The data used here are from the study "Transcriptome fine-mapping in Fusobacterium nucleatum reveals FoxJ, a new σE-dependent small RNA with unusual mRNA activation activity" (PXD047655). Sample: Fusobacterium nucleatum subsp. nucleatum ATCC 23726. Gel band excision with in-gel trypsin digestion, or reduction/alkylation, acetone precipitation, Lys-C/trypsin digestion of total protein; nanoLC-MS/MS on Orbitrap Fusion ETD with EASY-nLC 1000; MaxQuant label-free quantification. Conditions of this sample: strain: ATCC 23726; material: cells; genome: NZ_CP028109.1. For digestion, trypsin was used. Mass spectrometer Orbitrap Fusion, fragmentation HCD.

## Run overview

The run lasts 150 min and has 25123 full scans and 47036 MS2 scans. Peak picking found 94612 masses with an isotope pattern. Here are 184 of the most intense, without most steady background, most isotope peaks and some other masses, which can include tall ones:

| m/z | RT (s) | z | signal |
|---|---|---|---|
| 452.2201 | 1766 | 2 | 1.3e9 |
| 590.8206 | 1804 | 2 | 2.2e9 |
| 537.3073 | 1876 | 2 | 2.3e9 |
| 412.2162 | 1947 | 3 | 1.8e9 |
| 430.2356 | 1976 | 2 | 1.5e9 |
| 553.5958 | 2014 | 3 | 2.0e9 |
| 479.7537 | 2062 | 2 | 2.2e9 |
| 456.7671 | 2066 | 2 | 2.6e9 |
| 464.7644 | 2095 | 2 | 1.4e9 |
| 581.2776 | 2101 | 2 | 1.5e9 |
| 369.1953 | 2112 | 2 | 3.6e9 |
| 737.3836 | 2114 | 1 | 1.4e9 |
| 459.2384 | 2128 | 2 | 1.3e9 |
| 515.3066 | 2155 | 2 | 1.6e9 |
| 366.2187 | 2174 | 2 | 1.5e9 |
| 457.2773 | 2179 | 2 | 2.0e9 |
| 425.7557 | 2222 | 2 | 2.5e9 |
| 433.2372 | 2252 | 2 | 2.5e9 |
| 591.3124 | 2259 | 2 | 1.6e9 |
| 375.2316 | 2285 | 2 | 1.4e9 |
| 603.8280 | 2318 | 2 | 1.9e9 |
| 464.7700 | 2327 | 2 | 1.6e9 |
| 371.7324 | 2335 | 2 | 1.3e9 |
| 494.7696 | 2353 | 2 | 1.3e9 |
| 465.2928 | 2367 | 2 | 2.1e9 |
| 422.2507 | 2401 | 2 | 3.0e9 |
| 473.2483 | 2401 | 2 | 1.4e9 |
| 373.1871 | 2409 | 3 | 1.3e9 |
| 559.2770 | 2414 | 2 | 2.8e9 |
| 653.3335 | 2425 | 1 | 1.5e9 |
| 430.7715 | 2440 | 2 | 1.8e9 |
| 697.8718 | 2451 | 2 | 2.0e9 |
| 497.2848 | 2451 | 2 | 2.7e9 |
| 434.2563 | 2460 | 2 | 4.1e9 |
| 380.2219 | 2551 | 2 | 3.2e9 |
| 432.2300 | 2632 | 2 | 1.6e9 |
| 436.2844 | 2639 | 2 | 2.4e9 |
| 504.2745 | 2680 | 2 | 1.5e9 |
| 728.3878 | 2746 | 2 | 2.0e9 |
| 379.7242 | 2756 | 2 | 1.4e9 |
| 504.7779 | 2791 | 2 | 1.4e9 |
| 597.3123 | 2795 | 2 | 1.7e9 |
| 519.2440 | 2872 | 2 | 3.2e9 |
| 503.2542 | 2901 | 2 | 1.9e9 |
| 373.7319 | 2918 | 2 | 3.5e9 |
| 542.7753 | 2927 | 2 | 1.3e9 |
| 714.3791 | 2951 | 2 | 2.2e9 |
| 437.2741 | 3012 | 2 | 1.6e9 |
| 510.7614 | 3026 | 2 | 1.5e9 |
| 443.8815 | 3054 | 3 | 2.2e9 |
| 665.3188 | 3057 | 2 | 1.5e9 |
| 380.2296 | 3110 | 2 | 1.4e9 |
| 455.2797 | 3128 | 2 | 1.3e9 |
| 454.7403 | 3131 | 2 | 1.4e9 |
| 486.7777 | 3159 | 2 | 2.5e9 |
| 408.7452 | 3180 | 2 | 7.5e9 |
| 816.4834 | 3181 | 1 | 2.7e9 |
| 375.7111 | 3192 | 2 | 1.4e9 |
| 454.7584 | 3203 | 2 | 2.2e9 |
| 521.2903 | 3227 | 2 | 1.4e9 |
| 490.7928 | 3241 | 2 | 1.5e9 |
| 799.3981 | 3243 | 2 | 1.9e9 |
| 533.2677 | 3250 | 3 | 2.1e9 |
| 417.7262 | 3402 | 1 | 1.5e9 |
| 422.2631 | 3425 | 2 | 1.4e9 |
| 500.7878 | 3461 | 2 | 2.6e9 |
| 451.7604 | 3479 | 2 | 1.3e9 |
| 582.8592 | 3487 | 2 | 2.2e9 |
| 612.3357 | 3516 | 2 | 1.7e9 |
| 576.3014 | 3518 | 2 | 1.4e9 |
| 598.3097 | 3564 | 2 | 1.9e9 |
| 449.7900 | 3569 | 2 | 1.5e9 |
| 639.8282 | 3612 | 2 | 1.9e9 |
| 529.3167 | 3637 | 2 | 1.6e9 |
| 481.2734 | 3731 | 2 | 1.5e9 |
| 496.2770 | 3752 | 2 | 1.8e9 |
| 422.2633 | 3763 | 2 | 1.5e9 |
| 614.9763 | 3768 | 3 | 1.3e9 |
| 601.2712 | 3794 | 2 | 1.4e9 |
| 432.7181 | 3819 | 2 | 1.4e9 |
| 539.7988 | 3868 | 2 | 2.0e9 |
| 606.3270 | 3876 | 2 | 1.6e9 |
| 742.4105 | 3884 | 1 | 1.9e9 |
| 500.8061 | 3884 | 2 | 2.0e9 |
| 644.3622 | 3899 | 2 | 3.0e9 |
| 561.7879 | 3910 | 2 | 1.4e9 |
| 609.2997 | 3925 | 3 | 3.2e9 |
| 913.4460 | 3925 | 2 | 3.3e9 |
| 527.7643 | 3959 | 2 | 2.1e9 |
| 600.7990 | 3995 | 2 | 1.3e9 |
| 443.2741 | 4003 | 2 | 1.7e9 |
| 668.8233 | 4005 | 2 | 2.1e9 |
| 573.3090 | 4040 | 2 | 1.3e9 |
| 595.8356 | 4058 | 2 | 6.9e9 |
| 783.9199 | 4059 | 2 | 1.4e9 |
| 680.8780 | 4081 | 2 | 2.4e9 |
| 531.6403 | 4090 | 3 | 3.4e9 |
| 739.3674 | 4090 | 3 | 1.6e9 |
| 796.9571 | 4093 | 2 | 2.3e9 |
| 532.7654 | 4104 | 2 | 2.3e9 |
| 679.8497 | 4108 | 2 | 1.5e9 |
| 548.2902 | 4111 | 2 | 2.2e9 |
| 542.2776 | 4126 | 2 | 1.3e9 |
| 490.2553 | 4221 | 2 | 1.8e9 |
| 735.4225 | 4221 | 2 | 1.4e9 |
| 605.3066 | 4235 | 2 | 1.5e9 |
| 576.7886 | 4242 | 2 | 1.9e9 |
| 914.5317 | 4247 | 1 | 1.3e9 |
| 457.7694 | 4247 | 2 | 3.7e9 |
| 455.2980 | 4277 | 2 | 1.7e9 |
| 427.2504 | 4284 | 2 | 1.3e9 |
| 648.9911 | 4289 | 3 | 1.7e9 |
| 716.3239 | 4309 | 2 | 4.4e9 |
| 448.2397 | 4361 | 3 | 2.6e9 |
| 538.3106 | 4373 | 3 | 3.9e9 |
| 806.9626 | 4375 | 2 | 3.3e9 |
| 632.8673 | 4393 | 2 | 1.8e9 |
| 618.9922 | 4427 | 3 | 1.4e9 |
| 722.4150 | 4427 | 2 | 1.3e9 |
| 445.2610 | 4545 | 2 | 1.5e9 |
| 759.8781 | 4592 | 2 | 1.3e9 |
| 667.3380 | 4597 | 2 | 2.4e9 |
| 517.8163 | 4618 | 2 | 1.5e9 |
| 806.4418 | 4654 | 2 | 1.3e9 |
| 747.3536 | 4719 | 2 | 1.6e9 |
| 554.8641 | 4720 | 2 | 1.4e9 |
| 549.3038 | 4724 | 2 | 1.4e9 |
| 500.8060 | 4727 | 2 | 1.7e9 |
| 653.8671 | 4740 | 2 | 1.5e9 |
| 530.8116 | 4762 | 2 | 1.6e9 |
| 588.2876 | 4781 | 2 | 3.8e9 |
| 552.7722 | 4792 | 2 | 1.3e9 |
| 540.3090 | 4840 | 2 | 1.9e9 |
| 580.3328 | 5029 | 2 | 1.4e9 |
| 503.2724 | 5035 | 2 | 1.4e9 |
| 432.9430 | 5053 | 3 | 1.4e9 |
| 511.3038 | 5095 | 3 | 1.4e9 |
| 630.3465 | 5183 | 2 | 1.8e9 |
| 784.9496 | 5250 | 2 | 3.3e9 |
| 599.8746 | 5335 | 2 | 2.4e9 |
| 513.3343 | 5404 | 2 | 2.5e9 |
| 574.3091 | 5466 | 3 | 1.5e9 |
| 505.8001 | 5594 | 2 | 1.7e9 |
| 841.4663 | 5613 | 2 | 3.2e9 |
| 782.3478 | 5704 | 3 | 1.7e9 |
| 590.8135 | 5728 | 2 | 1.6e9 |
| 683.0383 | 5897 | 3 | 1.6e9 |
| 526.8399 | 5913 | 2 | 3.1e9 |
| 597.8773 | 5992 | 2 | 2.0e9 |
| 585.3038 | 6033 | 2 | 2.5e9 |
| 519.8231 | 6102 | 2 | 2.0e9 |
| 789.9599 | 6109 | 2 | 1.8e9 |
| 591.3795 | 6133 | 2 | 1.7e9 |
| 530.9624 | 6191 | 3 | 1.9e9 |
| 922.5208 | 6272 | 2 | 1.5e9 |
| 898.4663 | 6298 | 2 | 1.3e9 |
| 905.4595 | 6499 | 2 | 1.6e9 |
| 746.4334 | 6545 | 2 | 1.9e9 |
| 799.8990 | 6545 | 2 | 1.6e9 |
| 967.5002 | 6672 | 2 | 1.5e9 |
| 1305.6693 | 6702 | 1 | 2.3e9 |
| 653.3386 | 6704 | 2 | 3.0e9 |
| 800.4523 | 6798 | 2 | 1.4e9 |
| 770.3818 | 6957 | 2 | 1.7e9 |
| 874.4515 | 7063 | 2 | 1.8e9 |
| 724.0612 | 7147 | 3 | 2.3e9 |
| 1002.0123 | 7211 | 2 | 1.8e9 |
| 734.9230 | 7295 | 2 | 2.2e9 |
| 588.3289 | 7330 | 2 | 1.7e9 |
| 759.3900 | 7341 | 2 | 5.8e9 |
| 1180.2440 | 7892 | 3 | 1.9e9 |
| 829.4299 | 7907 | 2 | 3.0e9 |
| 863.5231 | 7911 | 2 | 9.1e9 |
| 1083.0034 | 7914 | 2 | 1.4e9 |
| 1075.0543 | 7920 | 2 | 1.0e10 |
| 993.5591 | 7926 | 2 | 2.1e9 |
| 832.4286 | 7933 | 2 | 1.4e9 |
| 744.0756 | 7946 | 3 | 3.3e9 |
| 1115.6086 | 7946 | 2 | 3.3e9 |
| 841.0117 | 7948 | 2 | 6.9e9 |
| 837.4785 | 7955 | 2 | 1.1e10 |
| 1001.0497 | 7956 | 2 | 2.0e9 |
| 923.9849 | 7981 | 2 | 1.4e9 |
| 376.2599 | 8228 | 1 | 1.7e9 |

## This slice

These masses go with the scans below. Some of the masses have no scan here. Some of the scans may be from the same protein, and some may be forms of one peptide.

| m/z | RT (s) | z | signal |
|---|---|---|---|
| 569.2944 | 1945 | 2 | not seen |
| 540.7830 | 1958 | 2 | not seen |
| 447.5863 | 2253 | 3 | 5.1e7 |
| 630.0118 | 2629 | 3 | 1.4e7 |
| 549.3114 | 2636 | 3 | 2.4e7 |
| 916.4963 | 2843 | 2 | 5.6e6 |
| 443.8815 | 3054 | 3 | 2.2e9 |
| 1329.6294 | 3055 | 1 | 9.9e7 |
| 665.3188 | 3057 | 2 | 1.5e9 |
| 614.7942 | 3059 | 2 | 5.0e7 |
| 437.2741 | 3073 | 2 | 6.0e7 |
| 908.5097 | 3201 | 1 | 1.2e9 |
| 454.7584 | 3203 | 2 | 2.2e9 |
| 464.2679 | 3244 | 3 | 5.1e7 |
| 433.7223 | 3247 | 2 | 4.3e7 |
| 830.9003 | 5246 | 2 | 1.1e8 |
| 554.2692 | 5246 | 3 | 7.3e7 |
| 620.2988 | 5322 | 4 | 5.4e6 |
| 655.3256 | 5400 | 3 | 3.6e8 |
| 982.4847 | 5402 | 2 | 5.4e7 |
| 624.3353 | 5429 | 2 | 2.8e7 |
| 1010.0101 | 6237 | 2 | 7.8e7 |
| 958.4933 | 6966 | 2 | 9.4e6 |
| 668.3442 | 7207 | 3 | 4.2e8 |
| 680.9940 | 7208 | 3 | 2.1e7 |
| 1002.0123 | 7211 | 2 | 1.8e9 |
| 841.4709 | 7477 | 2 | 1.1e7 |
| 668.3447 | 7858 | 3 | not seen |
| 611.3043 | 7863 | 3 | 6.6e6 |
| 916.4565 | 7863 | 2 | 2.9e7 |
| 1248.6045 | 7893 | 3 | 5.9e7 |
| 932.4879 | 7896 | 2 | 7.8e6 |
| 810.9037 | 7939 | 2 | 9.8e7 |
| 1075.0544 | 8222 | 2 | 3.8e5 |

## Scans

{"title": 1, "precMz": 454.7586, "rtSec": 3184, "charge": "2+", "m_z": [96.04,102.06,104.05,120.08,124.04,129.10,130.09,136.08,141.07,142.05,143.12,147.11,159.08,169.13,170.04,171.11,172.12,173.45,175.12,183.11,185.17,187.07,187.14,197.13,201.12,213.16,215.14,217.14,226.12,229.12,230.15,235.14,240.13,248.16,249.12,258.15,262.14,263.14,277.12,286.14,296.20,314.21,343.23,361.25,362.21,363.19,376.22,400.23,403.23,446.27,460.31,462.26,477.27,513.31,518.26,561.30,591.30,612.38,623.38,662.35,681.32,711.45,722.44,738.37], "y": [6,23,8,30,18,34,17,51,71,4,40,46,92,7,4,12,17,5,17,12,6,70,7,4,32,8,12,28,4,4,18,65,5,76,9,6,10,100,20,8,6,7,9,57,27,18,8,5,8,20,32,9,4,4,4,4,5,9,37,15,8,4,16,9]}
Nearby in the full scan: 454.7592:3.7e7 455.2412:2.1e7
Ion assignments: 147.11 -> y1 +K; 248.16 -> y2 +T; 361.25 -> y3 +L; 460.31 -> y4 +V; 623.38 -> y5 +Y; 722.44 -> y6 +V; 187.07 -> b2 +GE; 286.14 -> b3 +V; 129.10 -> y1-H2O; 130.09 -> y1-NH3; 230.15 -> y2-H2O; 343.23 -> y3-H2O; 159.08 -> a2; 258.15 -> a3; 185.17 -> VL-CO internal; 187.14 -> LT-CO internal; 197.13 -> LT-H2O internal; 201.12 -> EV-CO internal; 213.16 -> VL internal; 215.14 -> LT internal; 229.12 -> EV internal; 235.14 -> VY-CO internal; 263.14 -> VY internal; 296.20 -> VLT-H2O internal; 314.21 -> VLT internal; 362.21 -> VYV internal; 376.22 -> YVL internal; 477.27 -> YVLT internal; 102.06 -> imm(E); 136.08 -> imm(Y)
Best match: GEVYVLTK
How sure: 99%
From: Elongation factor Tu (tuf, Q8R603)

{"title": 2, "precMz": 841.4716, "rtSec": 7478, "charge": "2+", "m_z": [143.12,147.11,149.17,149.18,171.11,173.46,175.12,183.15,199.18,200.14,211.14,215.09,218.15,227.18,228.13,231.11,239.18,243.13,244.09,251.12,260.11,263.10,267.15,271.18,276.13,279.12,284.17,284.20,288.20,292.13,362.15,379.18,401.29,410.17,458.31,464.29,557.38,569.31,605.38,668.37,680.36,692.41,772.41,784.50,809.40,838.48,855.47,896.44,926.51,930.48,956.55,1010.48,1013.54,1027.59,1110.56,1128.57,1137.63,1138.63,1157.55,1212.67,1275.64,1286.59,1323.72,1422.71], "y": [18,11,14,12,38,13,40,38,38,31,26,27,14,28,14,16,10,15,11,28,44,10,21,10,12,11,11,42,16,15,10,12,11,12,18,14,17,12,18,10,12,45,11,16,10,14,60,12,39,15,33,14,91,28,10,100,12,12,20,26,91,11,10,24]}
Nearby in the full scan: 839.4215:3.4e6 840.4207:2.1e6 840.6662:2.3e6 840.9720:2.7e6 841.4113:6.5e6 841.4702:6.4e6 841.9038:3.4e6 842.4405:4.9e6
Ion assignments: 175.12 -> y1 +R; 288.20 -> y2 +L; 401.29 -> y3 +L; 557.38 -> y5 +GV; 784.50 -> y7 +NI; 956.55 -> y9 +GD; 1027.59 -> y10 +A; 1212.67 -> y12 +GQ; 227.18 -> b2 +LL; 271.18 -> y2-NH3; 1138.63 -> y11-NH3; 199.18 -> a2; 244.09 -> AGD internal
Best match: LLDQGQAGDNIGVLLR
How sure: 90%
From: Elongation factor Tu (tuf, Q8R603)
Probable co-eluting peptide: GAMFFDSAYSFGIIR, 2+, precursor 841.41. Ions: 260.11 -> b3; 458.31 -> y4; 605.38 -> y5; 692.41 -> y6; 855.47 -> y7; 926.51 -> y8; 1013.54 -> y9; 1128.57 -> y10; 1275.64 -> y11; 1422.71 -> y12

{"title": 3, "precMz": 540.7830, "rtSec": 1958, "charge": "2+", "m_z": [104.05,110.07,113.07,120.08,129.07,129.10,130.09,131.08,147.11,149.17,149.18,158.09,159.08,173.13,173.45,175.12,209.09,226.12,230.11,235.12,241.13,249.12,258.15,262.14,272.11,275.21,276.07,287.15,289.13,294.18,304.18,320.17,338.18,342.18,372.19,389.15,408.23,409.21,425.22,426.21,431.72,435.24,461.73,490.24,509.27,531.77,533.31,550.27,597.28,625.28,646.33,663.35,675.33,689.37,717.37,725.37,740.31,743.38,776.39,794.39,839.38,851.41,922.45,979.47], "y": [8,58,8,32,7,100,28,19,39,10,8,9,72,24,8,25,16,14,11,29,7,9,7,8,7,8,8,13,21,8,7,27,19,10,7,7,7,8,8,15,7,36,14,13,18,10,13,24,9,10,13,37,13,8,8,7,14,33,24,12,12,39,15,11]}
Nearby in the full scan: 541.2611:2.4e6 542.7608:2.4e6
Ion assignments: 147.11 -> y1 +K; 294.18 -> y2 +F; 408.23 -> y3 +N; 509.27 -> y4 +T; 646.33 -> y5 +H; 743.38 -> y6 +P; 372.19 -> y6++; 338.18 -> b3 +SIH; 435.24 -> b4 +P; 129.10 -> y1-H2O; 130.09 -> y1-NH3; 725.37 -> y6-H2O; 431.72 -> y7-H2O++; 320.17 -> b3-H2O; 173.13 -> a2; 597.28 -> PHTNF internal; 110.07 -> imm(H); 120.08 -> imm(F)
Best match: SIHPHTNFK
How sure: 99%
From: Elongation factor Tu (tuf, Q8R603)

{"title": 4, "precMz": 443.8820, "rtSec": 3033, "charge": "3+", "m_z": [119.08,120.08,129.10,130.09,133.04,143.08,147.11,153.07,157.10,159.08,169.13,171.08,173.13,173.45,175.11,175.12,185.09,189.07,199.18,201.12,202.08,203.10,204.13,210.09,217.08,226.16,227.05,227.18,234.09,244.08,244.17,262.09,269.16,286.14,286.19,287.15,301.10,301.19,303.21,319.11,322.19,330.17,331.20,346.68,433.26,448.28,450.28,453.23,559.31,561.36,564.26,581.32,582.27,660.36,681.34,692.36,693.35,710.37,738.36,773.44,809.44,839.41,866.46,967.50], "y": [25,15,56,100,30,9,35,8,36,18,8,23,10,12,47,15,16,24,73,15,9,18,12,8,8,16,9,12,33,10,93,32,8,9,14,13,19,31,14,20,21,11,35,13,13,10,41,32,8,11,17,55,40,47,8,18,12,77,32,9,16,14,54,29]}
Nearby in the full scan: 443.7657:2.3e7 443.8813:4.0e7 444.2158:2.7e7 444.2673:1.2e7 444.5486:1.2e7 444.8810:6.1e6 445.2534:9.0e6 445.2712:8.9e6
Ion assignments: 147.11 -> y1 +K; 303.21 -> y2 +R; 450.28 -> y3 +F; 581.32 -> y4 +M; 710.37 -> y5 +E; 809.44 -> y6 +V; 866.46 -> y7 +G; 967.50 -> y8 +T; 203.10 -> b2 +TT; 129.10 -> y1-H2O; 130.09 -> y1-NH3; 286.19 -> y2-NH3; 433.26 -> y3-NH3; 692.36 -> y5-H2O; 346.68 -> y5-H2O++; 185.09 -> b2-H2O; 175.11 -> a2; 286.14 -> GVE internal; 301.10 -> C[Carbamidomethyl]TG-H2O internal; 319.11 -> C[Carbamidomethyl]TG internal; 564.26 -> EMFR internal; 120.08 -> imm(F); 133.04 -> imm(C(cam))
Best match: TTC[Carbamidomethyl]TGVEMFRK
How sure: 99%
From: Elongation factor Tu (tuf, Q8R603)

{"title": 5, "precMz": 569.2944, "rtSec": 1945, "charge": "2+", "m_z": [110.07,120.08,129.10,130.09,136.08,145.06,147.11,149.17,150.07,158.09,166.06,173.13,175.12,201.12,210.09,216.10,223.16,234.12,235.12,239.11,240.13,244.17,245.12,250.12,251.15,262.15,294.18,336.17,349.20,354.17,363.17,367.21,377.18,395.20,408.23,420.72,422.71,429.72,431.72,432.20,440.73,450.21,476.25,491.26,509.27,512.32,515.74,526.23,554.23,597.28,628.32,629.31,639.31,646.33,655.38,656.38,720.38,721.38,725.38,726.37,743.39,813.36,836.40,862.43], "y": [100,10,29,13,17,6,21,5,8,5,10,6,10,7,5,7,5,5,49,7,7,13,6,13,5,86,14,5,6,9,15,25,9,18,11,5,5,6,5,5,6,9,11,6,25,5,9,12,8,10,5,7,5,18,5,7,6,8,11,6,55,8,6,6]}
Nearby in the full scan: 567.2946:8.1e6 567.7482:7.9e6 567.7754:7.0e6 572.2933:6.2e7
Relative to scan 3, the neutral mass is about 57.02 Da heavier. The peaks in common include scan 3's y1, y2, y3, y4, y5 and y6. Moved by the same mass: scan 3's b3 to 395.20 (b4 here).
Ion assignments: 147.11 -> y1 +K; 294.18 -> y2 +F; 408.23 -> y3 +N; 509.27 -> y4 +T; 646.33 -> y5 +H; 743.39 -> y6 +P; 440.73 -> y7++ +H; 145.06 -> b2 +GS; 395.20 -> b4 +IH; 629.31 -> b6 +PH; 422.71 -> b8++ +TN; 129.10 -> y1-H2O; 130.09 -> y1-NH3; 491.26 -> y4-H2O; 628.32 -> y5-H2O; 725.38 -> y6-H2O; 726.37 -> y6-NH3; 862.43 -> y7-H2O; 431.72 -> y7-H2O++; 240.13 -> b3-H2O; 367.21 -> a4; 173.13 -> SI-CO internal; 201.12 -> SI internal; 216.10 -> TN internal; 223.16 -> IH-CO internal; 235.12 -> HP internal; 239.11 -> HT internal; 251.15 -> IH internal; 336.17 -> PHT internal; 363.17 -> TNF internal; 450.21 -> PHTN internal; 597.28 -> PHTNF internal; 110.07 -> imm(H); 120.08 -> imm(F)
Best match: GSIHPHTNFK
How sure: 99%
From: Elongation factor Tu (tuf, Q8R603)

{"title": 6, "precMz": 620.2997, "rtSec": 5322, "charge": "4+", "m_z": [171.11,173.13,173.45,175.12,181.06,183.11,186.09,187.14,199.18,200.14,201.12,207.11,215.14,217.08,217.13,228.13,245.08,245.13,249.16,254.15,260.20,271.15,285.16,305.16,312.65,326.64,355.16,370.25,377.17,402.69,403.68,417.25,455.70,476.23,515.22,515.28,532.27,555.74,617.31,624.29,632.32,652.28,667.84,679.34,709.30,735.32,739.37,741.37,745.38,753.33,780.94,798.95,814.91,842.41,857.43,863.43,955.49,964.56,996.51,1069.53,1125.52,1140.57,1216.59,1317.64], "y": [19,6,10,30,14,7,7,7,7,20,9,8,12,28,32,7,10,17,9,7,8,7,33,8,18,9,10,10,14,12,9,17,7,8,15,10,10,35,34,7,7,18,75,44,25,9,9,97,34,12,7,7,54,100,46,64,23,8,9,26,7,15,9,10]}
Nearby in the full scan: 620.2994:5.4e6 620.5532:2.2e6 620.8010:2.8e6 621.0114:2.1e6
Ion assignments: 175.12 -> y1 +R; 632.32 -> y4 +FYF; 857.43 -> y6 +PQ; 617.31 -> y9++ +GYR; 667.84 -> y10++ +T; 741.37 -> y11++ +F; 814.91 -> y12++ +F; 863.43 -> y13++ +P; 745.38 -> y18+++; 245.08 -> b2 +DE; 515.22 -> b5 +GGR; 652.28 -> b6 +H; 326.64 -> b6++; 753.33 -> b7 +T; 377.17 -> b7++; 305.16 -> y2-NH3; 996.51 -> y7-NH3; 1216.59 -> y9-NH3; 1317.64 -> y10-NH3; 735.32 -> b7-H2O; 217.08 -> a2; 624.29 -> a6; 217.13 -> PF-CO internal; 245.13 -> PF internal; 271.15 -> GGR internal
Best match: DEGGRHTPFFTGYRPQFYFR
How sure: 99%
From: Elongation factor Tu (tuf, Q8R603)
Probable co-eluting peptide: VANIYFDLER, 2+, precursor 620.32. Ions: 171.11 -> b2; 285.16 -> b3; 417.25 -> y3; 532.27 -> y4; 679.34 -> y5; 842.41 -> y6; 955.49 -> y7; 1069.53 -> y8; 1140.57 -> y9

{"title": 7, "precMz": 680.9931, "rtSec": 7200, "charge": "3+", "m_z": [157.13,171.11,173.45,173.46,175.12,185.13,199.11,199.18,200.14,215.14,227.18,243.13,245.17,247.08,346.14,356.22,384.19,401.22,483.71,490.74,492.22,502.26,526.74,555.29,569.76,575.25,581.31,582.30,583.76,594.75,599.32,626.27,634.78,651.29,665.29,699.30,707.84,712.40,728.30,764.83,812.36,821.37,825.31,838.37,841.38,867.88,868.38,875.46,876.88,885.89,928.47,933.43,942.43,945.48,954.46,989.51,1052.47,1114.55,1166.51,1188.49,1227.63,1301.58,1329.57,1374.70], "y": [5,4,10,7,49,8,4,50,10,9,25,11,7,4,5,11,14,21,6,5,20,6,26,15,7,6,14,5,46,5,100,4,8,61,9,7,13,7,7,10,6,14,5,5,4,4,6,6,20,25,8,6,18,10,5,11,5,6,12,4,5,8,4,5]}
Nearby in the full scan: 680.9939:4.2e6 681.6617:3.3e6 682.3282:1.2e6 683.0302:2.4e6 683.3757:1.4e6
Ion assignments: 175.12 -> y1 +R; 401.22 -> y3 +PE; 502.26 -> y4 +T; 599.32 -> y5 +P; 712.40 -> y6 +I; 875.46 -> y7 +Y; 989.51 -> y8 +N; 227.18 -> b2 +IL; 356.22 -> b3 +E; 838.37 -> b7; 1052.47 -> b9 +VD; 1166.51 -> b10 +N; 1329.57 -> b11 +Y; 384.19 -> y3-NH3; 581.31 -> y5-H2O; 199.18 -> a2; 1301.58 -> a11; 171.11 -> AV internal; 199.11 -> PT internal; 215.14 -> LE-CO internal; 243.13 -> LE internal
Best match: ILELMEAVDNYIPTPER plus a calcium ion in place of two protons (+37.947 Da), site not determined
How sure: 90%
From: Elongation factor Tu (tuf, Q8R603)

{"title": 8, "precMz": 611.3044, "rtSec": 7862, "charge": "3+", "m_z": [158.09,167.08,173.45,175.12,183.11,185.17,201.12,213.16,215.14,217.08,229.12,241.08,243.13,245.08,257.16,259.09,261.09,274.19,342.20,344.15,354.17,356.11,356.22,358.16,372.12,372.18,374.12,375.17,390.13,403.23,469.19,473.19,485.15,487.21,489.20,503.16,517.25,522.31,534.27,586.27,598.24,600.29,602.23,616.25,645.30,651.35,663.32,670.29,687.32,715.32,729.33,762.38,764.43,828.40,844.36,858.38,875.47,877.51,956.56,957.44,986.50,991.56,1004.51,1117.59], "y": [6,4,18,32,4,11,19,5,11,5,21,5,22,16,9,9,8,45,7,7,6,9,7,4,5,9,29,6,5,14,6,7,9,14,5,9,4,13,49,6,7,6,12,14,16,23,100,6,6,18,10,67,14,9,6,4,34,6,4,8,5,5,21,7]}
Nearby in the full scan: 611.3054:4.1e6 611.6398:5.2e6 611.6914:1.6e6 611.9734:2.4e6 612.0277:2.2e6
Ion assignments: 175.12 -> y1 +R; 274.19 -> y2 +V; 403.23 -> y3 +E; 534.27 -> y4 +M; 663.32 -> y5 +E; 762.38 -> y6 +V; 875.47 -> y7 +L; 1004.51 -> y8 +E; 1117.59 -> y9 +L; 229.12 -> b2 +VE; 344.15 -> b3 +D; 473.19 -> b4 +E; 602.23 -> b5 +E; 715.32 -> b6 +L; 828.40 -> b7 +L; 957.44 -> b8 +E; 158.09 -> y1-NH3; 257.16 -> y2-NH3; 517.25 -> y4-NH3; 645.30 -> y5-H2O; 986.50 -> y8-H2O; 201.12 -> a2; 687.32 -> a6; 185.17 -> LV-CO internal; 213.16 -> LV internal; 215.14 -> EL-CO internal; 217.08 -> ED-CO internal; 241.08 -> EE-H2O internal; 243.13 -> EL internal; 245.08 -> ED internal; 259.09 -> EE internal; 261.09 -> EM internal; 342.20 -> ELV internal; 354.17 -> EEL-H2O internal; 356.11 -> EDE-H2O internal; 356.22 -> ELL internal; 372.12 -> EME-H2O internal; 372.18 -> EEL internal; 374.12 -> EDE internal; 390.13 -> EME internal; 487.21 -> DEEL internal; 489.20 -> VEME internal; 503.16 -> EDEE internal
Best match: VEDEELLELVEMEVR
How sure: 99%
From: Elongation factor Tu (tuf, Q8R603)

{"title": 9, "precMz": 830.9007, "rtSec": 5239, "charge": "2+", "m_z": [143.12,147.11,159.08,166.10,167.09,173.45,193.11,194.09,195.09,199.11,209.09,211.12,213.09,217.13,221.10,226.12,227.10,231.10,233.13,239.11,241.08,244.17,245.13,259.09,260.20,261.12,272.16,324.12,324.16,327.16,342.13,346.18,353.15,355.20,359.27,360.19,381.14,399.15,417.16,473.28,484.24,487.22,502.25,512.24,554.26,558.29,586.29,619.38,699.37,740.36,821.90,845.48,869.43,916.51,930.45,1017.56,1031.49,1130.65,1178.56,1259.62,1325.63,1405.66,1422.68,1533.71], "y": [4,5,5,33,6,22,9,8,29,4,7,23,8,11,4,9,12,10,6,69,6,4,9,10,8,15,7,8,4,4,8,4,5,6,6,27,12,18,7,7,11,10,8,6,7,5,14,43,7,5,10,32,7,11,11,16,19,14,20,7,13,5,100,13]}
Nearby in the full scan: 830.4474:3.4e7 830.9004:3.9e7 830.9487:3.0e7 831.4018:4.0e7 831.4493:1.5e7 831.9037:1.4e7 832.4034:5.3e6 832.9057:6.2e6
Ion assignments: 554.26 -> y4; 930.45 -> y7 +GYR; 1031.49 -> y8 +T; 1178.56 -> y9 +F; 1325.63 -> y10 +F; 1422.68 -> y11 +P; 239.11 -> b2 +HT; 740.36 -> b12++; 1405.66 -> y11-NH3; 221.10 -> b2-H2O; 211.12 -> a2; 821.90 -> precursor-H2O++; 346.18 -> TPF internal
Best match: HTPFFTGYRPQFY
How sure: 99%
From: Elongation factor Tu (tuf, Q8R603)

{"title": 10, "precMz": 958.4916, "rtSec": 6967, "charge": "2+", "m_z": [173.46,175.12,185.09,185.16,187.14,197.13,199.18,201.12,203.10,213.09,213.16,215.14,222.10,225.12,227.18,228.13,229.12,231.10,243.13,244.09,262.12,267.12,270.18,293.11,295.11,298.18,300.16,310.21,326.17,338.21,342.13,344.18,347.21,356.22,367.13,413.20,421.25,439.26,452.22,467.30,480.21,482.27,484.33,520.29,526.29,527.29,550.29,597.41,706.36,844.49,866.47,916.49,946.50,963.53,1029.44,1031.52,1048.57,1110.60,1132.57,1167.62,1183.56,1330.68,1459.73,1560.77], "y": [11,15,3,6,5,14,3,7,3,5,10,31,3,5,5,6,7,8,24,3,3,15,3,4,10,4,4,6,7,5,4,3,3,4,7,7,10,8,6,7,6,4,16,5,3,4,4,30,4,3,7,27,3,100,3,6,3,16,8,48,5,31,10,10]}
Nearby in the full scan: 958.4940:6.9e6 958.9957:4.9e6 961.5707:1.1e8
Ion assignments: 175.12 -> y1 +R; 484.33 -> y4 +PVI; 597.41 -> y5 +I; 866.47 -> y8 +GD[Dehydrated]D; 963.53 -> y9 +P; 482.27 -> y9++; 1110.60 -> y10 +F; 1167.62 -> y11 +G; 1330.68 -> y12 +Y; 1459.73 -> y13 +E; 1560.77 -> y14 +T; 243.13 -> b2 +EL; 356.22 -> b3 +L; 467.30 -> y4-NH3; 946.50 -> y9-NH3; 225.12 -> b2-H2O; 338.21 -> b3-H2O; 439.26 -> b4-H2O; 215.14 -> a2; 185.16 -> VI-CO internal; 197.13 -> PV internal; 199.18 -> LL-CO internal; 201.12 -> DI-CO internal; 203.10 -> TE-CO internal; 213.09 -> TE-H2O internal; 213.16 -> VI internal; 227.18 -> LL internal; 229.12 -> DI internal; 231.10 -> TE internal; 293.11 -> EY internal; 310.21 -> IPV internal; 326.17 -> DIP internal; 344.18 -> LTE internal; 367.13 -> PGD[Dehydrated]D internal; 480.21 -> PGD[Dehydrated]DI internal
Best match: ELLTEYGFPGD[Dehydrated]DIPVIR
How sure: 45%
Also possible: ELLTEYGFPGDD[Dehydrated]IPVIR (45%)
These differ only in where the modification sits.
From: Elongation factor Tu (tuf, Q8R603)

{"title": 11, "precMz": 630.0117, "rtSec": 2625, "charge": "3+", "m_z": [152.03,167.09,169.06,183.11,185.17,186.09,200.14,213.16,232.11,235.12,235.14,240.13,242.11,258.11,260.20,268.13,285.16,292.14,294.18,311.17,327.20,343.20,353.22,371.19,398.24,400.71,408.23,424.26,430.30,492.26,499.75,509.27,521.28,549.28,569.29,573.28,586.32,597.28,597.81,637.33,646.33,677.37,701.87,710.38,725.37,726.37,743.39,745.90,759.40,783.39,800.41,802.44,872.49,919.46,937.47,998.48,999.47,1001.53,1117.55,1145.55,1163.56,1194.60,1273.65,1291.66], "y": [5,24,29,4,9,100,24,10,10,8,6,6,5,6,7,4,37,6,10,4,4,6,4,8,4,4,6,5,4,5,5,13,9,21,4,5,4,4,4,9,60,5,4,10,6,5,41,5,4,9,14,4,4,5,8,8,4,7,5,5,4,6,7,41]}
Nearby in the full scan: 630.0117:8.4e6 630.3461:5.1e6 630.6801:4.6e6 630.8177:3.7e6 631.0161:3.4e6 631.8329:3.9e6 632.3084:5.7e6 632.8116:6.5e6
Relative to scan 5, this peptide measures about 750.44 Da heavier. Recurring here: that scan's y2, y3 and y4.
Ion assignments: 294.18 -> y2 +FK; 408.23 -> y3 +N; 509.27 -> y4 +T; 800.41 -> y6 +PH[Carbamidomethyl]; 400.71 -> y6++; 937.47 -> y7 +H; 569.29 -> y9++ +SI; 1194.60 -> y10 +G; 597.81 -> y10++; 1291.66 -> y11 +P; 646.33 -> y11++; 710.38 -> y12++ +K; 745.90 -> y13++ +A; 802.44 -> y14++ +L; 186.09 -> b2 +GQ; 285.16 -> b3 +V; 398.24 -> b4 +L; 919.46 -> y7-H2O; 1273.65 -> y11-H2O; 637.33 -> y11-H2O++; 701.87 -> y12-NH3++; 169.06 -> b2-NH3; 268.13 -> b3-NH3; 185.17 -> VL-CO internal; 200.14 -> AK internal; 213.16 -> VL internal; 235.12 -> HP internal; 242.11 -> PGS internal; 292.14 -> PH[Carbamidomethyl] internal; 492.26 -> PGSIH internal
Best match: GQVLAKPGSIHPH[Carbamidomethyl]TNFK
How sure: 70%
Also possible: other (30%)
From: Elongation factor Tu (tuf, Q8R603), if the peptide is right

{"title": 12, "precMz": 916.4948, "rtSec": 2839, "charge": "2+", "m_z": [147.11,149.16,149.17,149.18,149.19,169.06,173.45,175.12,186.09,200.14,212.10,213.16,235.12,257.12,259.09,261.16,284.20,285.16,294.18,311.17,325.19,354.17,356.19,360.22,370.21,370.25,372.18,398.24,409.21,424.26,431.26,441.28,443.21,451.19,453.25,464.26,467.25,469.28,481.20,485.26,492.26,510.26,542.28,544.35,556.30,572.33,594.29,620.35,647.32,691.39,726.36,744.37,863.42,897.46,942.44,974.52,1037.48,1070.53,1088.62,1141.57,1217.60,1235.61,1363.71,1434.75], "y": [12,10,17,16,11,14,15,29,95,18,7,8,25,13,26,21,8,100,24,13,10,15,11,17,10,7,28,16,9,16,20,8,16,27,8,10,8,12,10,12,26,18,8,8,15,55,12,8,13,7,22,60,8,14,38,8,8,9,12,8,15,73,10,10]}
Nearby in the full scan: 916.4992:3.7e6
Ion assignments: 147.11 -> y1 +K; 294.18 -> y2 +F; 409.21 -> y3 +N[Deamidated]; 510.26 -> y4 +T; 647.32 -> y5 +H; 744.37 -> y6 +P; 1235.61 -> y11; 1363.71 -> y12 +K; 1434.75 -> y13 +A; 186.09 -> b2 +GQ; 285.16 -> b3 +V; 398.24 -> b4 +L; 469.28 -> b5 +A; 1088.62 -> b11; 726.36 -> y6-H2O; 863.42 -> y7-H2O; 1217.60 -> y11-H2O; 169.06 -> b2-NH3; 370.25 -> a4; 441.28 -> a5; 200.14 -> AK internal; 213.16 -> VL internal; 235.12 -> HP internal; 284.20 -> VLA internal; 370.21 -> KPGS internal; 372.18 -> HPH internal; 451.19 -> PHTN[Deamidated] internal; 485.26 -> IHPH internal; 492.26 -> PGSIH internal
Best match: GQVLAKPGSIHPHTN[Deamidated]FK
How sure: 98%
From: Elongation factor Tu (tuf, Q8R603)

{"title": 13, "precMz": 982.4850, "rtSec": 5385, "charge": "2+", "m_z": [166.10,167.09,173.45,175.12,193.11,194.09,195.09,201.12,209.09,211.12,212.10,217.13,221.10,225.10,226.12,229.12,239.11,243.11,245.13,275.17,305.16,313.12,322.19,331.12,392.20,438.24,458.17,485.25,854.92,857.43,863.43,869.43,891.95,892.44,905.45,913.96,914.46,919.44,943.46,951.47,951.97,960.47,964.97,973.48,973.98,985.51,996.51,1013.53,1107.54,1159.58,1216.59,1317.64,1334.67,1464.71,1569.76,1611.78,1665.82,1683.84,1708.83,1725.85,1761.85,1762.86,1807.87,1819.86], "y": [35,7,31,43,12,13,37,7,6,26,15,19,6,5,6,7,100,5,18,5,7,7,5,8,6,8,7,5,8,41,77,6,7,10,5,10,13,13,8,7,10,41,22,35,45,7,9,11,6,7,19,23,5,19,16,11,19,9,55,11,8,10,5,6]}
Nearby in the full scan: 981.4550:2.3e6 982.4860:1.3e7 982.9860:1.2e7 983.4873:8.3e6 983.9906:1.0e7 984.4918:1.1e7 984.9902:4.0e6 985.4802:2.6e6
Compared with scan 9, the neutral mass is about 303.17 Da heavier. The peaks in common include that scan's b2. Shifted by that mass: that scan's y4 to 857.43 (y6 here), y8 to 1334.67 (y10 here), y11 to 1725.85 (y13 here).
Ion assignments: 175.12 -> y1 +R; 322.19 -> y2 +F; 485.25 -> y3 +Y; 857.43 -> y6 +PQF; 1013.53 -> y7 +R; 1334.67 -> y10 +TGY; 1725.85 -> y13 +PFF; 863.43 -> y13++; 913.96 -> y14++ +T; 239.11 -> b2 +HT; 1107.54 -> b9; 305.16 -> y2-NH3; 996.51 -> y7-NH3; 1159.58 -> y8-NH3; 1216.59 -> y9-NH3; 1317.64 -> y10-NH3; 1464.71 -> y11-NH3; 1611.78 -> y12-NH3; 1708.83 -> y13-NH3; 854.92 -> y13-NH3++; 905.45 -> y14-NH3++; 221.10 -> b2-H2O; 211.12 -> a2; 973.48 -> precursor-H2O++; 973.98 -> precursor-NH3++; 217.13 -> PF-CO internal; 226.12 -> PQ internal; 245.13 -> PF internal; 392.20 -> PFF internal; 914.46 -> y14++ M+1
Best match: HTPFFTGYRPQFYFR
How sure: 99%
From: Elongation factor Tu (tuf, Q8R603)

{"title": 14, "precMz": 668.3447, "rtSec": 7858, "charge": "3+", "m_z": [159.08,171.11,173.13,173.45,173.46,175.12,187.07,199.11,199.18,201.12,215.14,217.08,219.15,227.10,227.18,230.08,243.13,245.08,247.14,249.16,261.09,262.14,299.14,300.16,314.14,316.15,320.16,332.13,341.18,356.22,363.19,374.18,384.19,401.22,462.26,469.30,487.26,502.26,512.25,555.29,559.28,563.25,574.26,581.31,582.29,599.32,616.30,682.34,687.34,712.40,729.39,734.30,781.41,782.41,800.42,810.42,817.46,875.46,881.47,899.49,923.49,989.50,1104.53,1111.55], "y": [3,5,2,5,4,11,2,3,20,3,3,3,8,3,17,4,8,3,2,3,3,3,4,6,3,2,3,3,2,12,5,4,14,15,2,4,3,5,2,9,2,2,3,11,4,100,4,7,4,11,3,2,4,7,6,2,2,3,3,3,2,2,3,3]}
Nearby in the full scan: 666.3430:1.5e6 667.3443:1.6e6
Against scan 7, this peptide measures about 37.95 Da lighter. Recurring here: that scan's b3, y1, y3, y4, y5, y6, y7 and y8. Moved by the same mass: scan 7's b7 to 800.42.
Ion assignments: 175.12 -> y1 +R; 401.22 -> y3 +PE; 502.26 -> y4 +T; 599.32 -> y5 +P; 300.16 -> y5++; 712.40 -> y6 +I; 875.46 -> y7 +Y; 989.50 -> y8 +N; 1104.53 -> y9 +D; 227.18 -> b2 +IL; 356.22 -> b3 +E; 469.30 -> b4 +L; 729.39 -> b6 +ME; 800.42 -> b7 +A; 899.49 -> b8 +V; 384.19 -> y3-NH3; 581.31 -> y5-H2O; 582.29 -> y5-NH3; 782.41 -> b7-H2O; 199.18 -> a2; 171.11 -> AV internal; 199.11 -> PT internal; 215.14 -> LE-CO internal; 227.10 -> PE internal; 230.08 -> DN internal; 243.13 -> LE internal; 261.09 -> ME internal; 332.13 -> MEA internal; 374.18 -> ELM internal; 487.26 -> LELM internal
Best match: ILELMEAVDNYIPTPER
How sure: 99%
From: Elongation factor Tu (tuf, Q8R603)

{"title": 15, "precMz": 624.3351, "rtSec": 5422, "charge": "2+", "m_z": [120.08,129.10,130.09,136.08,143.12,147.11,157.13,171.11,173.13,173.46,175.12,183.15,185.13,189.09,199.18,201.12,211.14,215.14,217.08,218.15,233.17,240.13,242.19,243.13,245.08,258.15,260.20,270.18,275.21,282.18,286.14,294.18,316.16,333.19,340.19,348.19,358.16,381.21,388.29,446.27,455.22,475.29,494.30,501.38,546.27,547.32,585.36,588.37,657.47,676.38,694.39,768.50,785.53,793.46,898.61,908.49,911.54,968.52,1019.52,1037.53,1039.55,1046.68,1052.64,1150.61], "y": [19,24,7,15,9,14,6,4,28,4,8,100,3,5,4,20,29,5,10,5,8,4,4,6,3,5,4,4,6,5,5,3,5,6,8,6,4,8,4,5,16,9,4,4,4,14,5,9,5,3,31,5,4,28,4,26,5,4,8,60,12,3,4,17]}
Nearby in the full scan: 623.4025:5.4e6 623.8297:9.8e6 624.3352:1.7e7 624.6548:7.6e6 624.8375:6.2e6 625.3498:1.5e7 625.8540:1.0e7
Ion assignments: 175.12 -> y1 +R; 333.19 -> y3 +TG; 446.27 -> y4 +I; 547.32 -> y5 +T; 694.39 -> y6 +F; 793.46 -> y7 +V; 908.49 -> y8 +D; 1037.53 -> y9 +E; 1150.61 -> y10 +I; 211.14 -> b2 +PI; 340.19 -> b3 +E; 455.22 -> b4 +D; 316.16 -> y3-NH3; 676.38 -> y6-H2O; 1019.52 -> y9-H2O; 183.15 -> a2; 215.14 -> TI internal; 217.08 -> ED-CO internal; 243.13 -> IE internal; 245.08 -> ED internal; 348.19 -> VFT internal; 358.16 -> IED internal; 120.08 -> imm(F)
Best match: PIEDVFTITGR
How sure: 99%
From: Elongation factor Tu (tuf, Q8R603)

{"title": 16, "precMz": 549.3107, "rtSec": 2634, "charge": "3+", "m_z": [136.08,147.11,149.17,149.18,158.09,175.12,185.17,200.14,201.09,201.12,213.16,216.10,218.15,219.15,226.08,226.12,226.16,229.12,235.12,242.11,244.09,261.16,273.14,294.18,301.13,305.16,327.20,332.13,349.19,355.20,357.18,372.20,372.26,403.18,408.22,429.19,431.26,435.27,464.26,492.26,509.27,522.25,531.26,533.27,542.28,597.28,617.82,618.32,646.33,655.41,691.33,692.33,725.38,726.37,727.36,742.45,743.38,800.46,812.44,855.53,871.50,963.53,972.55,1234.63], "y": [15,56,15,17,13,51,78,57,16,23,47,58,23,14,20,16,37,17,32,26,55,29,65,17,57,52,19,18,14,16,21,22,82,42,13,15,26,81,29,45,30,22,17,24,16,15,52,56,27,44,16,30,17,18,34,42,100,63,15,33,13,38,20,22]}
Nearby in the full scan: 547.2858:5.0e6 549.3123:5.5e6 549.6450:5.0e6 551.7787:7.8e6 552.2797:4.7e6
Compared with scan 5, this peptide measures about 508.34 Da heavier. Shared peaks include that scan's y1, y2, y3, y4, y5 and y6.
Ion assignments: 147.11 -> y1 +K; 294.18 -> y2 +F; 408.22 -> y3 +N; 509.27 -> y4 +T; 646.33 -> y5 +H; 743.38 -> y6 +P; 372.20 -> y6++; 1234.63 -> y11; 617.82 -> y11++; 213.16 -> b2 +VL; 327.20 -> b7++; 725.38 -> y6-H2O; 185.17 -> a2; 242.11 -> PGS internal; 355.20 -> PGSI internal; 492.26 -> PGSIH internal; 597.28 -> PHTNF internal; 618.32 -> y11++ M+1
Best match: VLAKPGSIHPHTNFK
How sure: 99%
From: Elongation factor Tu (tuf, Q8R603)

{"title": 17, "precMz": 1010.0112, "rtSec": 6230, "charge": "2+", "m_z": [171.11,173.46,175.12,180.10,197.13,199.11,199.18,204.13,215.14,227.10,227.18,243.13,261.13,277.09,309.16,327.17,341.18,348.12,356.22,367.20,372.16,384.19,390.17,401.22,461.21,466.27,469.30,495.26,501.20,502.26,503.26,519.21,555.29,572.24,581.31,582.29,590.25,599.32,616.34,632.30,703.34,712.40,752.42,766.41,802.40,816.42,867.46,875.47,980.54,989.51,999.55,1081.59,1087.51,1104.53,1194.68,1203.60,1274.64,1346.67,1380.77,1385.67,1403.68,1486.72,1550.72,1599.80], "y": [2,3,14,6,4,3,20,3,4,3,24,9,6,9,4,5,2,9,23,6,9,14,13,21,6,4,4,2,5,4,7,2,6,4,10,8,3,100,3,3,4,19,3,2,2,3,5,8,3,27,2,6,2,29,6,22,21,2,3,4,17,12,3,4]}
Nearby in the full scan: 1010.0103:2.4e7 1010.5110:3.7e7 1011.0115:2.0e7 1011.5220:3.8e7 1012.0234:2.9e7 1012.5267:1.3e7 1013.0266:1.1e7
Against scan 14, the neutral mass is about 16.00 Da heavier. Recurring here: that scan's y1, y3, y4, y5, y6, y7, y8 and y9. Moved by the same mass: that scan's b7 to 816.42.
Ion assignments: 175.12 -> y1 +R; 401.22 -> y3 +PE; 502.26 -> y4 +T; 599.32 -> y5 +P; 712.40 -> y6 +I; 875.47 -> y7 +Y; 989.51 -> y8 +N; 495.26 -> y8++; 1104.53 -> y9 +D; 1203.60 -> y10 +V; 1274.64 -> y11 +A; 1403.68 -> y12 +E; 1550.72 -> y13 +M[Oxidation]; 227.18 -> b2 +IL; 356.22 -> b3 +E; 469.30 -> b4 +L; 616.34 -> b5 +M[Oxidation]; 816.42 -> b7 +EA; 384.19 -> y3-NH3; 581.31 -> y5-H2O; 582.29 -> y5-NH3; 1087.51 -> y9-NH3; 1385.67 -> y12-H2O; 1486.72 -> y13-CH4SO; 1599.80 -> y14-CH4SO; 752.42 -> b7-CH4SO; 199.18 -> a2; 171.11 -> AV internal; 199.11 -> PT internal; 215.14 -> LE-CO internal; 227.10 -> PE internal; 243.13 -> LE internal; 261.13 -> LM[Oxidation] internal; 277.09 -> M[Oxidation]E internal; 348.12 -> M[Oxidation]EA internal; 372.16 -> ELM[Oxidation]-H2O internal; 390.17 -> ELM[Oxidation] internal; 461.21 -> LM[Oxidation]EA internal; 503.26 -> LELM[Oxidation] internal; 519.21 -> ELM[Oxidation]E internal
Best match: ILELM[Oxidation]EAVDNYIPTPER
How sure: 99%
From: Elongation factor Tu (tuf, Q8R603)

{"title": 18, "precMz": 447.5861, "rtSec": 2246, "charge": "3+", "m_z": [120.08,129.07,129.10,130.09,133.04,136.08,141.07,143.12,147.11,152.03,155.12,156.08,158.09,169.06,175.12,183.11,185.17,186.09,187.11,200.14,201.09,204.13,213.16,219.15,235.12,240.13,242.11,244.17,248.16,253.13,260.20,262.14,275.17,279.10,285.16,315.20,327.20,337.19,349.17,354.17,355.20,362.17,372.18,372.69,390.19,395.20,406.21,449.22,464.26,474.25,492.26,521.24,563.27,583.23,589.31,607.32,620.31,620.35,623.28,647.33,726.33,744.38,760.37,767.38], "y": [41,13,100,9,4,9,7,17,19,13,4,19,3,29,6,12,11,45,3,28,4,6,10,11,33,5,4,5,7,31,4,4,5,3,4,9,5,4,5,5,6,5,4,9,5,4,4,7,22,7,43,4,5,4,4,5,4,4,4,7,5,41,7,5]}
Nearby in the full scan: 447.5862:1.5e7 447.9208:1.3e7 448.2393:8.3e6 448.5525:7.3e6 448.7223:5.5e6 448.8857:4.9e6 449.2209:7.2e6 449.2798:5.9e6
Compared with scan 12, the neutral mass is about 491.24 Da lighter. Recurring here: scan 12's b2 and b3. Moved by the same mass: that scan's y5 to 156.08 (y1 here), y6 to 253.13 (y2 here), y11 to 744.38 (y7 here).
Ion assignments: 156.08 -> y1 +H; 253.13 -> y2 +P; 390.19 -> y3 +H; 647.33 -> y6 +GSI; 744.38 -> y7 +P; 372.69 -> y7++; 186.09 -> b2 +GQ; 285.16 -> b3 +V; 235.12 -> y2-H2O; 372.18 -> y3-H2O; 169.06 -> b2-NH3; 158.09 -> a2; 242.11 -> PGS internal; 355.20 -> PGSI internal; 395.20 -> GSIH internal; 492.26 -> PGSIH internal; 589.31 -> PGSIHP internal
Best match: GQVLAKPGSIHPH
How sure: 99%
From: Elongation factor Tu (tuf, Q8R603)

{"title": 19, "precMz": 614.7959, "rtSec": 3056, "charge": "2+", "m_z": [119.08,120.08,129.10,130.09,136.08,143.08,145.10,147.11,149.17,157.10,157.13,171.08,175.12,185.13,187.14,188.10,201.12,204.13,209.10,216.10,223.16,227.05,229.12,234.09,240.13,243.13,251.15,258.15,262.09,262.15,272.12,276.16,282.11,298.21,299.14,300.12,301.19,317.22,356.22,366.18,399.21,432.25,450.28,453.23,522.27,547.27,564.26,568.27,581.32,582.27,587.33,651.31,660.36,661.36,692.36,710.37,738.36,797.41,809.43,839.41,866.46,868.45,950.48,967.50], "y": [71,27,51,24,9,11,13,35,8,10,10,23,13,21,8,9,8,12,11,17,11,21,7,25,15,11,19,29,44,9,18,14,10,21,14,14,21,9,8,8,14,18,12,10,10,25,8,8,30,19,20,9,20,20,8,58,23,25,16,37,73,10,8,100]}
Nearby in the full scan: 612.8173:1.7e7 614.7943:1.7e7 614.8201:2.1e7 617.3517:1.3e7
Compared with scan 4, this peptide measures about 101.05 Da lighter. Recurring here: that scan's y1, y3, y4, y5, y6, y7 and y8.
Ion assignments: 147.11 -> y1 +K; 450.28 -> y3 +FR; 581.32 -> y4 +M; 710.37 -> y5 +E; 809.43 -> y6 +V; 866.46 -> y7 +G; 967.50 -> y8 +T; 262.09 -> b2 +TC[Carbamidomethyl]; 129.10 -> y1-H2O; 130.09 -> y1-NH3; 692.36 -> y5-H2O; 950.48 -> y8-NH3; 234.09 -> a2; 240.13 -> TGV-H2O internal; 258.15 -> TGV internal; 564.26 -> EMFR internal; 120.08 -> imm(F)
Best match: TC[Carbamidomethyl]TGVEMFRK
How sure: 99%
From: Elongation factor Tu (tuf, Q8R603)

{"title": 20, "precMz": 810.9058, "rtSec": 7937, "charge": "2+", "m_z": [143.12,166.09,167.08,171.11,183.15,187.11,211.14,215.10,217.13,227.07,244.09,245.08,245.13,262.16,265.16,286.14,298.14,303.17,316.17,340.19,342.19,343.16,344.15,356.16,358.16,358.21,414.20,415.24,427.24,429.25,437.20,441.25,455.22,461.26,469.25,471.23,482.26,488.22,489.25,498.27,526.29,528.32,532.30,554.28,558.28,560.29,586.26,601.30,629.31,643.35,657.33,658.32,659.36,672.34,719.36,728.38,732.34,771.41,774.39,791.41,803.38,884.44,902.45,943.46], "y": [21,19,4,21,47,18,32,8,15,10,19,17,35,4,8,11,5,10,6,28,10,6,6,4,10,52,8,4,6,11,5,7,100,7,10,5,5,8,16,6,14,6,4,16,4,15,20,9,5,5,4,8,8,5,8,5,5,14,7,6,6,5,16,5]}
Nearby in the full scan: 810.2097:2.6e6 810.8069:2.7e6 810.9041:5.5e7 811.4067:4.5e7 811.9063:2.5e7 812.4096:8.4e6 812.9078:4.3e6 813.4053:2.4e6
Ion assignments: 166.09 -> y1 +F; 265.16 -> y2 +V; 719.36 -> y6; 171.11 -> b2 +AV; 286.14 -> b3 +D; 414.20 -> b4 +Q; 658.32 -> b6 +PF; 771.41 -> b7 +L; 902.45 -> b8 +M; 884.44 -> b8-H2O; 143.12 -> a2
Best match: AVDQPFLMPIEDVF
How sure: 99%
From: Elongation factor Tu (tuf, Q8R603)

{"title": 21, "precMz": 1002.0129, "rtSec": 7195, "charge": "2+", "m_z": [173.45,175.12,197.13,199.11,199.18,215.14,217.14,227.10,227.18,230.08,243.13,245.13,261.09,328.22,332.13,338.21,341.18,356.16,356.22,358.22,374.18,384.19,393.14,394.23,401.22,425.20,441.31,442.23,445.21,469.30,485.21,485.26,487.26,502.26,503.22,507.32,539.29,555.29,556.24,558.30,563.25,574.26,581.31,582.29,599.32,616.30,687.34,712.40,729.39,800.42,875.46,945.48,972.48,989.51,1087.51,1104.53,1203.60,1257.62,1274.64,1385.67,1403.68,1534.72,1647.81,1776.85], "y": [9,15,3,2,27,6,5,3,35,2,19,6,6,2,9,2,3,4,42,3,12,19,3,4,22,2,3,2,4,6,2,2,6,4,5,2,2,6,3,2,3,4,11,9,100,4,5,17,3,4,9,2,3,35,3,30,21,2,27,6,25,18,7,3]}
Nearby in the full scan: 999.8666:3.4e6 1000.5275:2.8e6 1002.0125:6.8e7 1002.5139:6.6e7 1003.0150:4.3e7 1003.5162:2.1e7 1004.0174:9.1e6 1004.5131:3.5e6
Same neutral mass as scan 14, in a different charge state, but 11 min earlier. Shared peaks include scan 14's y1, y3, y4, y5, y6, y7, y8 and y9.
Ion assignments: 175.12 -> y1 +R; 401.22 -> y3 +PE; 502.26 -> y4 +T; 599.32 -> y5 +P; 712.40 -> y6 +I; 875.46 -> y7 +Y; 989.51 -> y8 +N; 1104.53 -> y9 +D; 1203.60 -> y10 +V; 1274.64 -> y11 +A; 1403.68 -> y12 +E; 1534.72 -> y13 +M; 1647.81 -> y14 +L; 1776.85 -> y15 +E; 945.48 -> y16++ +L; 227.18 -> b2 +IL; 356.22 -> b3 +E; 469.30 -> b4 +L; 729.39 -> b6 +ME; 800.42 -> b7 +A; 384.19 -> y3-NH3; 581.31 -> y5-H2O; 582.29 -> y5-NH3; 972.48 -> y8-NH3; 1087.51 -> y9-NH3; 1257.62 -> y11-NH3; 1385.67 -> y12-H2O; 338.21 -> b3-H2O; 199.18 -> a2; 328.22 -> a3; 441.31 -> a4; 199.11 -> PT internal; 215.14 -> LE-CO internal; 217.14 -> LM-CO internal; 227.10 -> PE internal; 230.08 -> DN internal; 243.13 -> LE internal; 245.13 -> LM internal; 261.09 -> ME internal; 332.13 -> MEA internal; 356.16 -> ELM-H2O internal; 374.18 -> ELM internal; 393.14 -> DNY internal; 425.20 -> PTPE internal; 445.21 -> LMEA internal; 487.26 -> LELM internal; 503.22 -> ELME internal
Best match: ILELMEAVDNYIPTPER
How sure: 99%
From: Elongation factor Tu (tuf, Q8R603)

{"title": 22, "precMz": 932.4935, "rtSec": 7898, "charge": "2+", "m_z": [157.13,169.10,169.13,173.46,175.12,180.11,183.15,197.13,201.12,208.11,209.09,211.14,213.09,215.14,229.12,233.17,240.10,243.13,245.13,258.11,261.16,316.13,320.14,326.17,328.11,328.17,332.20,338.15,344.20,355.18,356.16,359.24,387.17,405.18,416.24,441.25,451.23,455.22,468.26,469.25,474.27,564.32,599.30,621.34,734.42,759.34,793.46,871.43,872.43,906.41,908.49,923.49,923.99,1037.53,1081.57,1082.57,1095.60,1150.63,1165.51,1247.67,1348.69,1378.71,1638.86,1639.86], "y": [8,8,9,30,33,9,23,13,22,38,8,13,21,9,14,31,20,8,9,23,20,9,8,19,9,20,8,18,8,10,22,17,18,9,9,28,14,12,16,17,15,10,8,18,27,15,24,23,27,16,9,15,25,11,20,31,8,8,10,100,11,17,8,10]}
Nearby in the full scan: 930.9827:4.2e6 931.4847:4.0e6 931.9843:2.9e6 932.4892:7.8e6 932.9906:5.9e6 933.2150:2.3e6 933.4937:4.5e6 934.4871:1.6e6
Compared with scan 15, the neutral mass is about 616.32 Da heavier. Shared peaks include that scan's y1, y7, y8 and y9.
Ion assignments: 175.12 -> y1 +R; 793.46 -> y7; 908.49 -> y8 +D; 1037.53 -> y9 +E; 1247.67 -> y11 +PI; 1378.71 -> y12 +M; 1638.86 -> y14 +FL; 208.11 -> b2-H2O; 209.09 -> b2-NH3; 355.18 -> b3-H2O; 356.16 -> b3-NH3; 468.26 -> b4-H2O; 469.25 -> b4-NH3; 599.30 -> b5-H2O; 923.49 -> precursor-H2O++; 923.99 -> precursor-NH3++; 455.22 -> PIED internal; 1639.86 -> y14 M+1
Best match: QPFLMPIEDVFTITGR
How sure: 90%
From: Elongation factor Tu (tuf, Q8R603)

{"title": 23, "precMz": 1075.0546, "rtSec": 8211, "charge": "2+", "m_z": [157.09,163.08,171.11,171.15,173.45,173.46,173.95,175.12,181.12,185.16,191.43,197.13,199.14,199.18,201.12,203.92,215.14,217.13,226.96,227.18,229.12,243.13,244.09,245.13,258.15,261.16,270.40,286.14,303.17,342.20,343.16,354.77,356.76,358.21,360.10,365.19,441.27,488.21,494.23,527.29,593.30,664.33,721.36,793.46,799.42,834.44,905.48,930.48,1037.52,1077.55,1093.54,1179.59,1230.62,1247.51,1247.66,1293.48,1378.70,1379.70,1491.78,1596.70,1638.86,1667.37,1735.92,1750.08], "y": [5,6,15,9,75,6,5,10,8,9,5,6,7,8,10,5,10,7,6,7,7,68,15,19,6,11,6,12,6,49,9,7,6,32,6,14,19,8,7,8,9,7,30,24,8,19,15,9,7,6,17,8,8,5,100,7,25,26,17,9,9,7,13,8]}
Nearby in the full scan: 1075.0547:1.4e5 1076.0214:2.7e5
Against scan 22, the neutral mass is about 285.12 Da heavier. Recurring here: scan 22's y1, y7, y9, y11, y12 and y14.
Ion assignments: 175.12 -> y1 +R; 793.46 -> y7; 1037.52 -> y9 +ED; 1247.66 -> y11 +PI; 1378.70 -> y12 +M; 1491.78 -> y13 +L; 1638.86 -> y14 +F; 1735.92 -> y15 +P; 171.11 -> b2 +AV; 286.14 -> b3 +D; 494.23 -> b5-NH3; 258.15 -> a3; 343.16 -> VDQ internal; 358.21 -> PFL internal; 488.21 -> DQPF internal; 1379.70 -> y12 M+1
Best match: AVDQPFLMPIEDVFTITGR
How sure: 99%
From: Elongation factor Tu (tuf, Q8R603)

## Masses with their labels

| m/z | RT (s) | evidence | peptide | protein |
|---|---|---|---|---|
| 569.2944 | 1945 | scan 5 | GSIHPHTNFK | tuf |
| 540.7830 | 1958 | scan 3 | SIHPHTNFK | tuf |
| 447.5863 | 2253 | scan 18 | GQVLAKPGSIHPH | tuf |
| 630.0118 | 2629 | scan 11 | GQVLAKPGSIHPH[Carbamidomethyl]TNFK (uncertain) | tuf, if the peptide is right |
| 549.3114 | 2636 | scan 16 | VLAKPGSIHPHTNFK | tuf |
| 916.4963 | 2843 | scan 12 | GQVLAKPGSIHPHTN[Deamidated]FK | tuf |
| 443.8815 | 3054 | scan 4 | TTC[Carbamidomethyl]TGVEMFRK | tuf |
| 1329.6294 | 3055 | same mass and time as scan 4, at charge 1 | TTC[Carbamidomethyl]TGVEMFRK | tuf |
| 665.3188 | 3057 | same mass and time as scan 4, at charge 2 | TTC[Carbamidomethyl]TGVEMFRK | tuf |
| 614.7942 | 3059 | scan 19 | TC[Carbamidomethyl]TGVEMFRK | tuf |
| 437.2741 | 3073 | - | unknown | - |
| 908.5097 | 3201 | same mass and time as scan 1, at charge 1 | GEVYVLTK | tuf |
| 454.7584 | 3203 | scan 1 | GEVYVLTK | tuf |
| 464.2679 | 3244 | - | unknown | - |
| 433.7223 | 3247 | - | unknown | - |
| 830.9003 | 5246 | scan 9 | HTPFFTGYRPQFY | tuf |
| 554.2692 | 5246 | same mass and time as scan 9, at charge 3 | HTPFFTGYRPQFY | tuf |
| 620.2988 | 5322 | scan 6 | DEGGRHTPFFTGYRPQFYFR | tuf |
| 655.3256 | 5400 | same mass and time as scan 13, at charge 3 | HTPFFTGYRPQFYFR | tuf |
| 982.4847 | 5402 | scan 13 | HTPFFTGYRPQFYFR | tuf |
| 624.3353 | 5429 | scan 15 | PIEDVFTITGR | tuf |
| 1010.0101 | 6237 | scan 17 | ILELM[Oxidation]EAVDNYIPTPER | tuf |
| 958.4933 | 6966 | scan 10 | ELLTEYGFPGD[Dehydrated]DIPVIR (site uncertain) | tuf |
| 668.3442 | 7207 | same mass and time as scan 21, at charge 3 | ILELMEAVDNYIPTPER | tuf |
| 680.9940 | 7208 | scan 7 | ILELMEAVDNYIPTPER plus a calcium ion in place of two protons (+37.947 Da), site not determined | tuf |
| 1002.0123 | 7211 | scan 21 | ILELMEAVDNYIPTPER | tuf |
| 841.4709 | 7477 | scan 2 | LLDQGQAGDNIGVLLR | tuf |
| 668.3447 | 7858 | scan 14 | ILELMEAVDNYIPTPER | tuf |
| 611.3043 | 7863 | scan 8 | VEDEELLELVEMEVR | tuf |
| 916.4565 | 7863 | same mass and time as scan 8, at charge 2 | VEDEELLELVEMEVR | tuf |
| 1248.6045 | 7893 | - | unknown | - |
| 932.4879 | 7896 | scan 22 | QPFLMPIEDVFTITGR | tuf |
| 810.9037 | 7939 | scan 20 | AVDQPFLMPIEDVF | tuf |
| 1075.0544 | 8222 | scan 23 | AVDQPFLMPIEDVFTITGR | tuf |

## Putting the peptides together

- Scans 1, 2, 3, 4, 5, 6, 7, 8, 9, 10, 12, 13, 14, 15, 16, 17, 18, 19, 20, 21, 22 and 23: 19 peptides of Elongation factor Tu (tuf, Q8R603). These scans cover residues 141-172, 189-224, 254-280 and 290-334 of its 394 residues. Scan 11 may belong here too.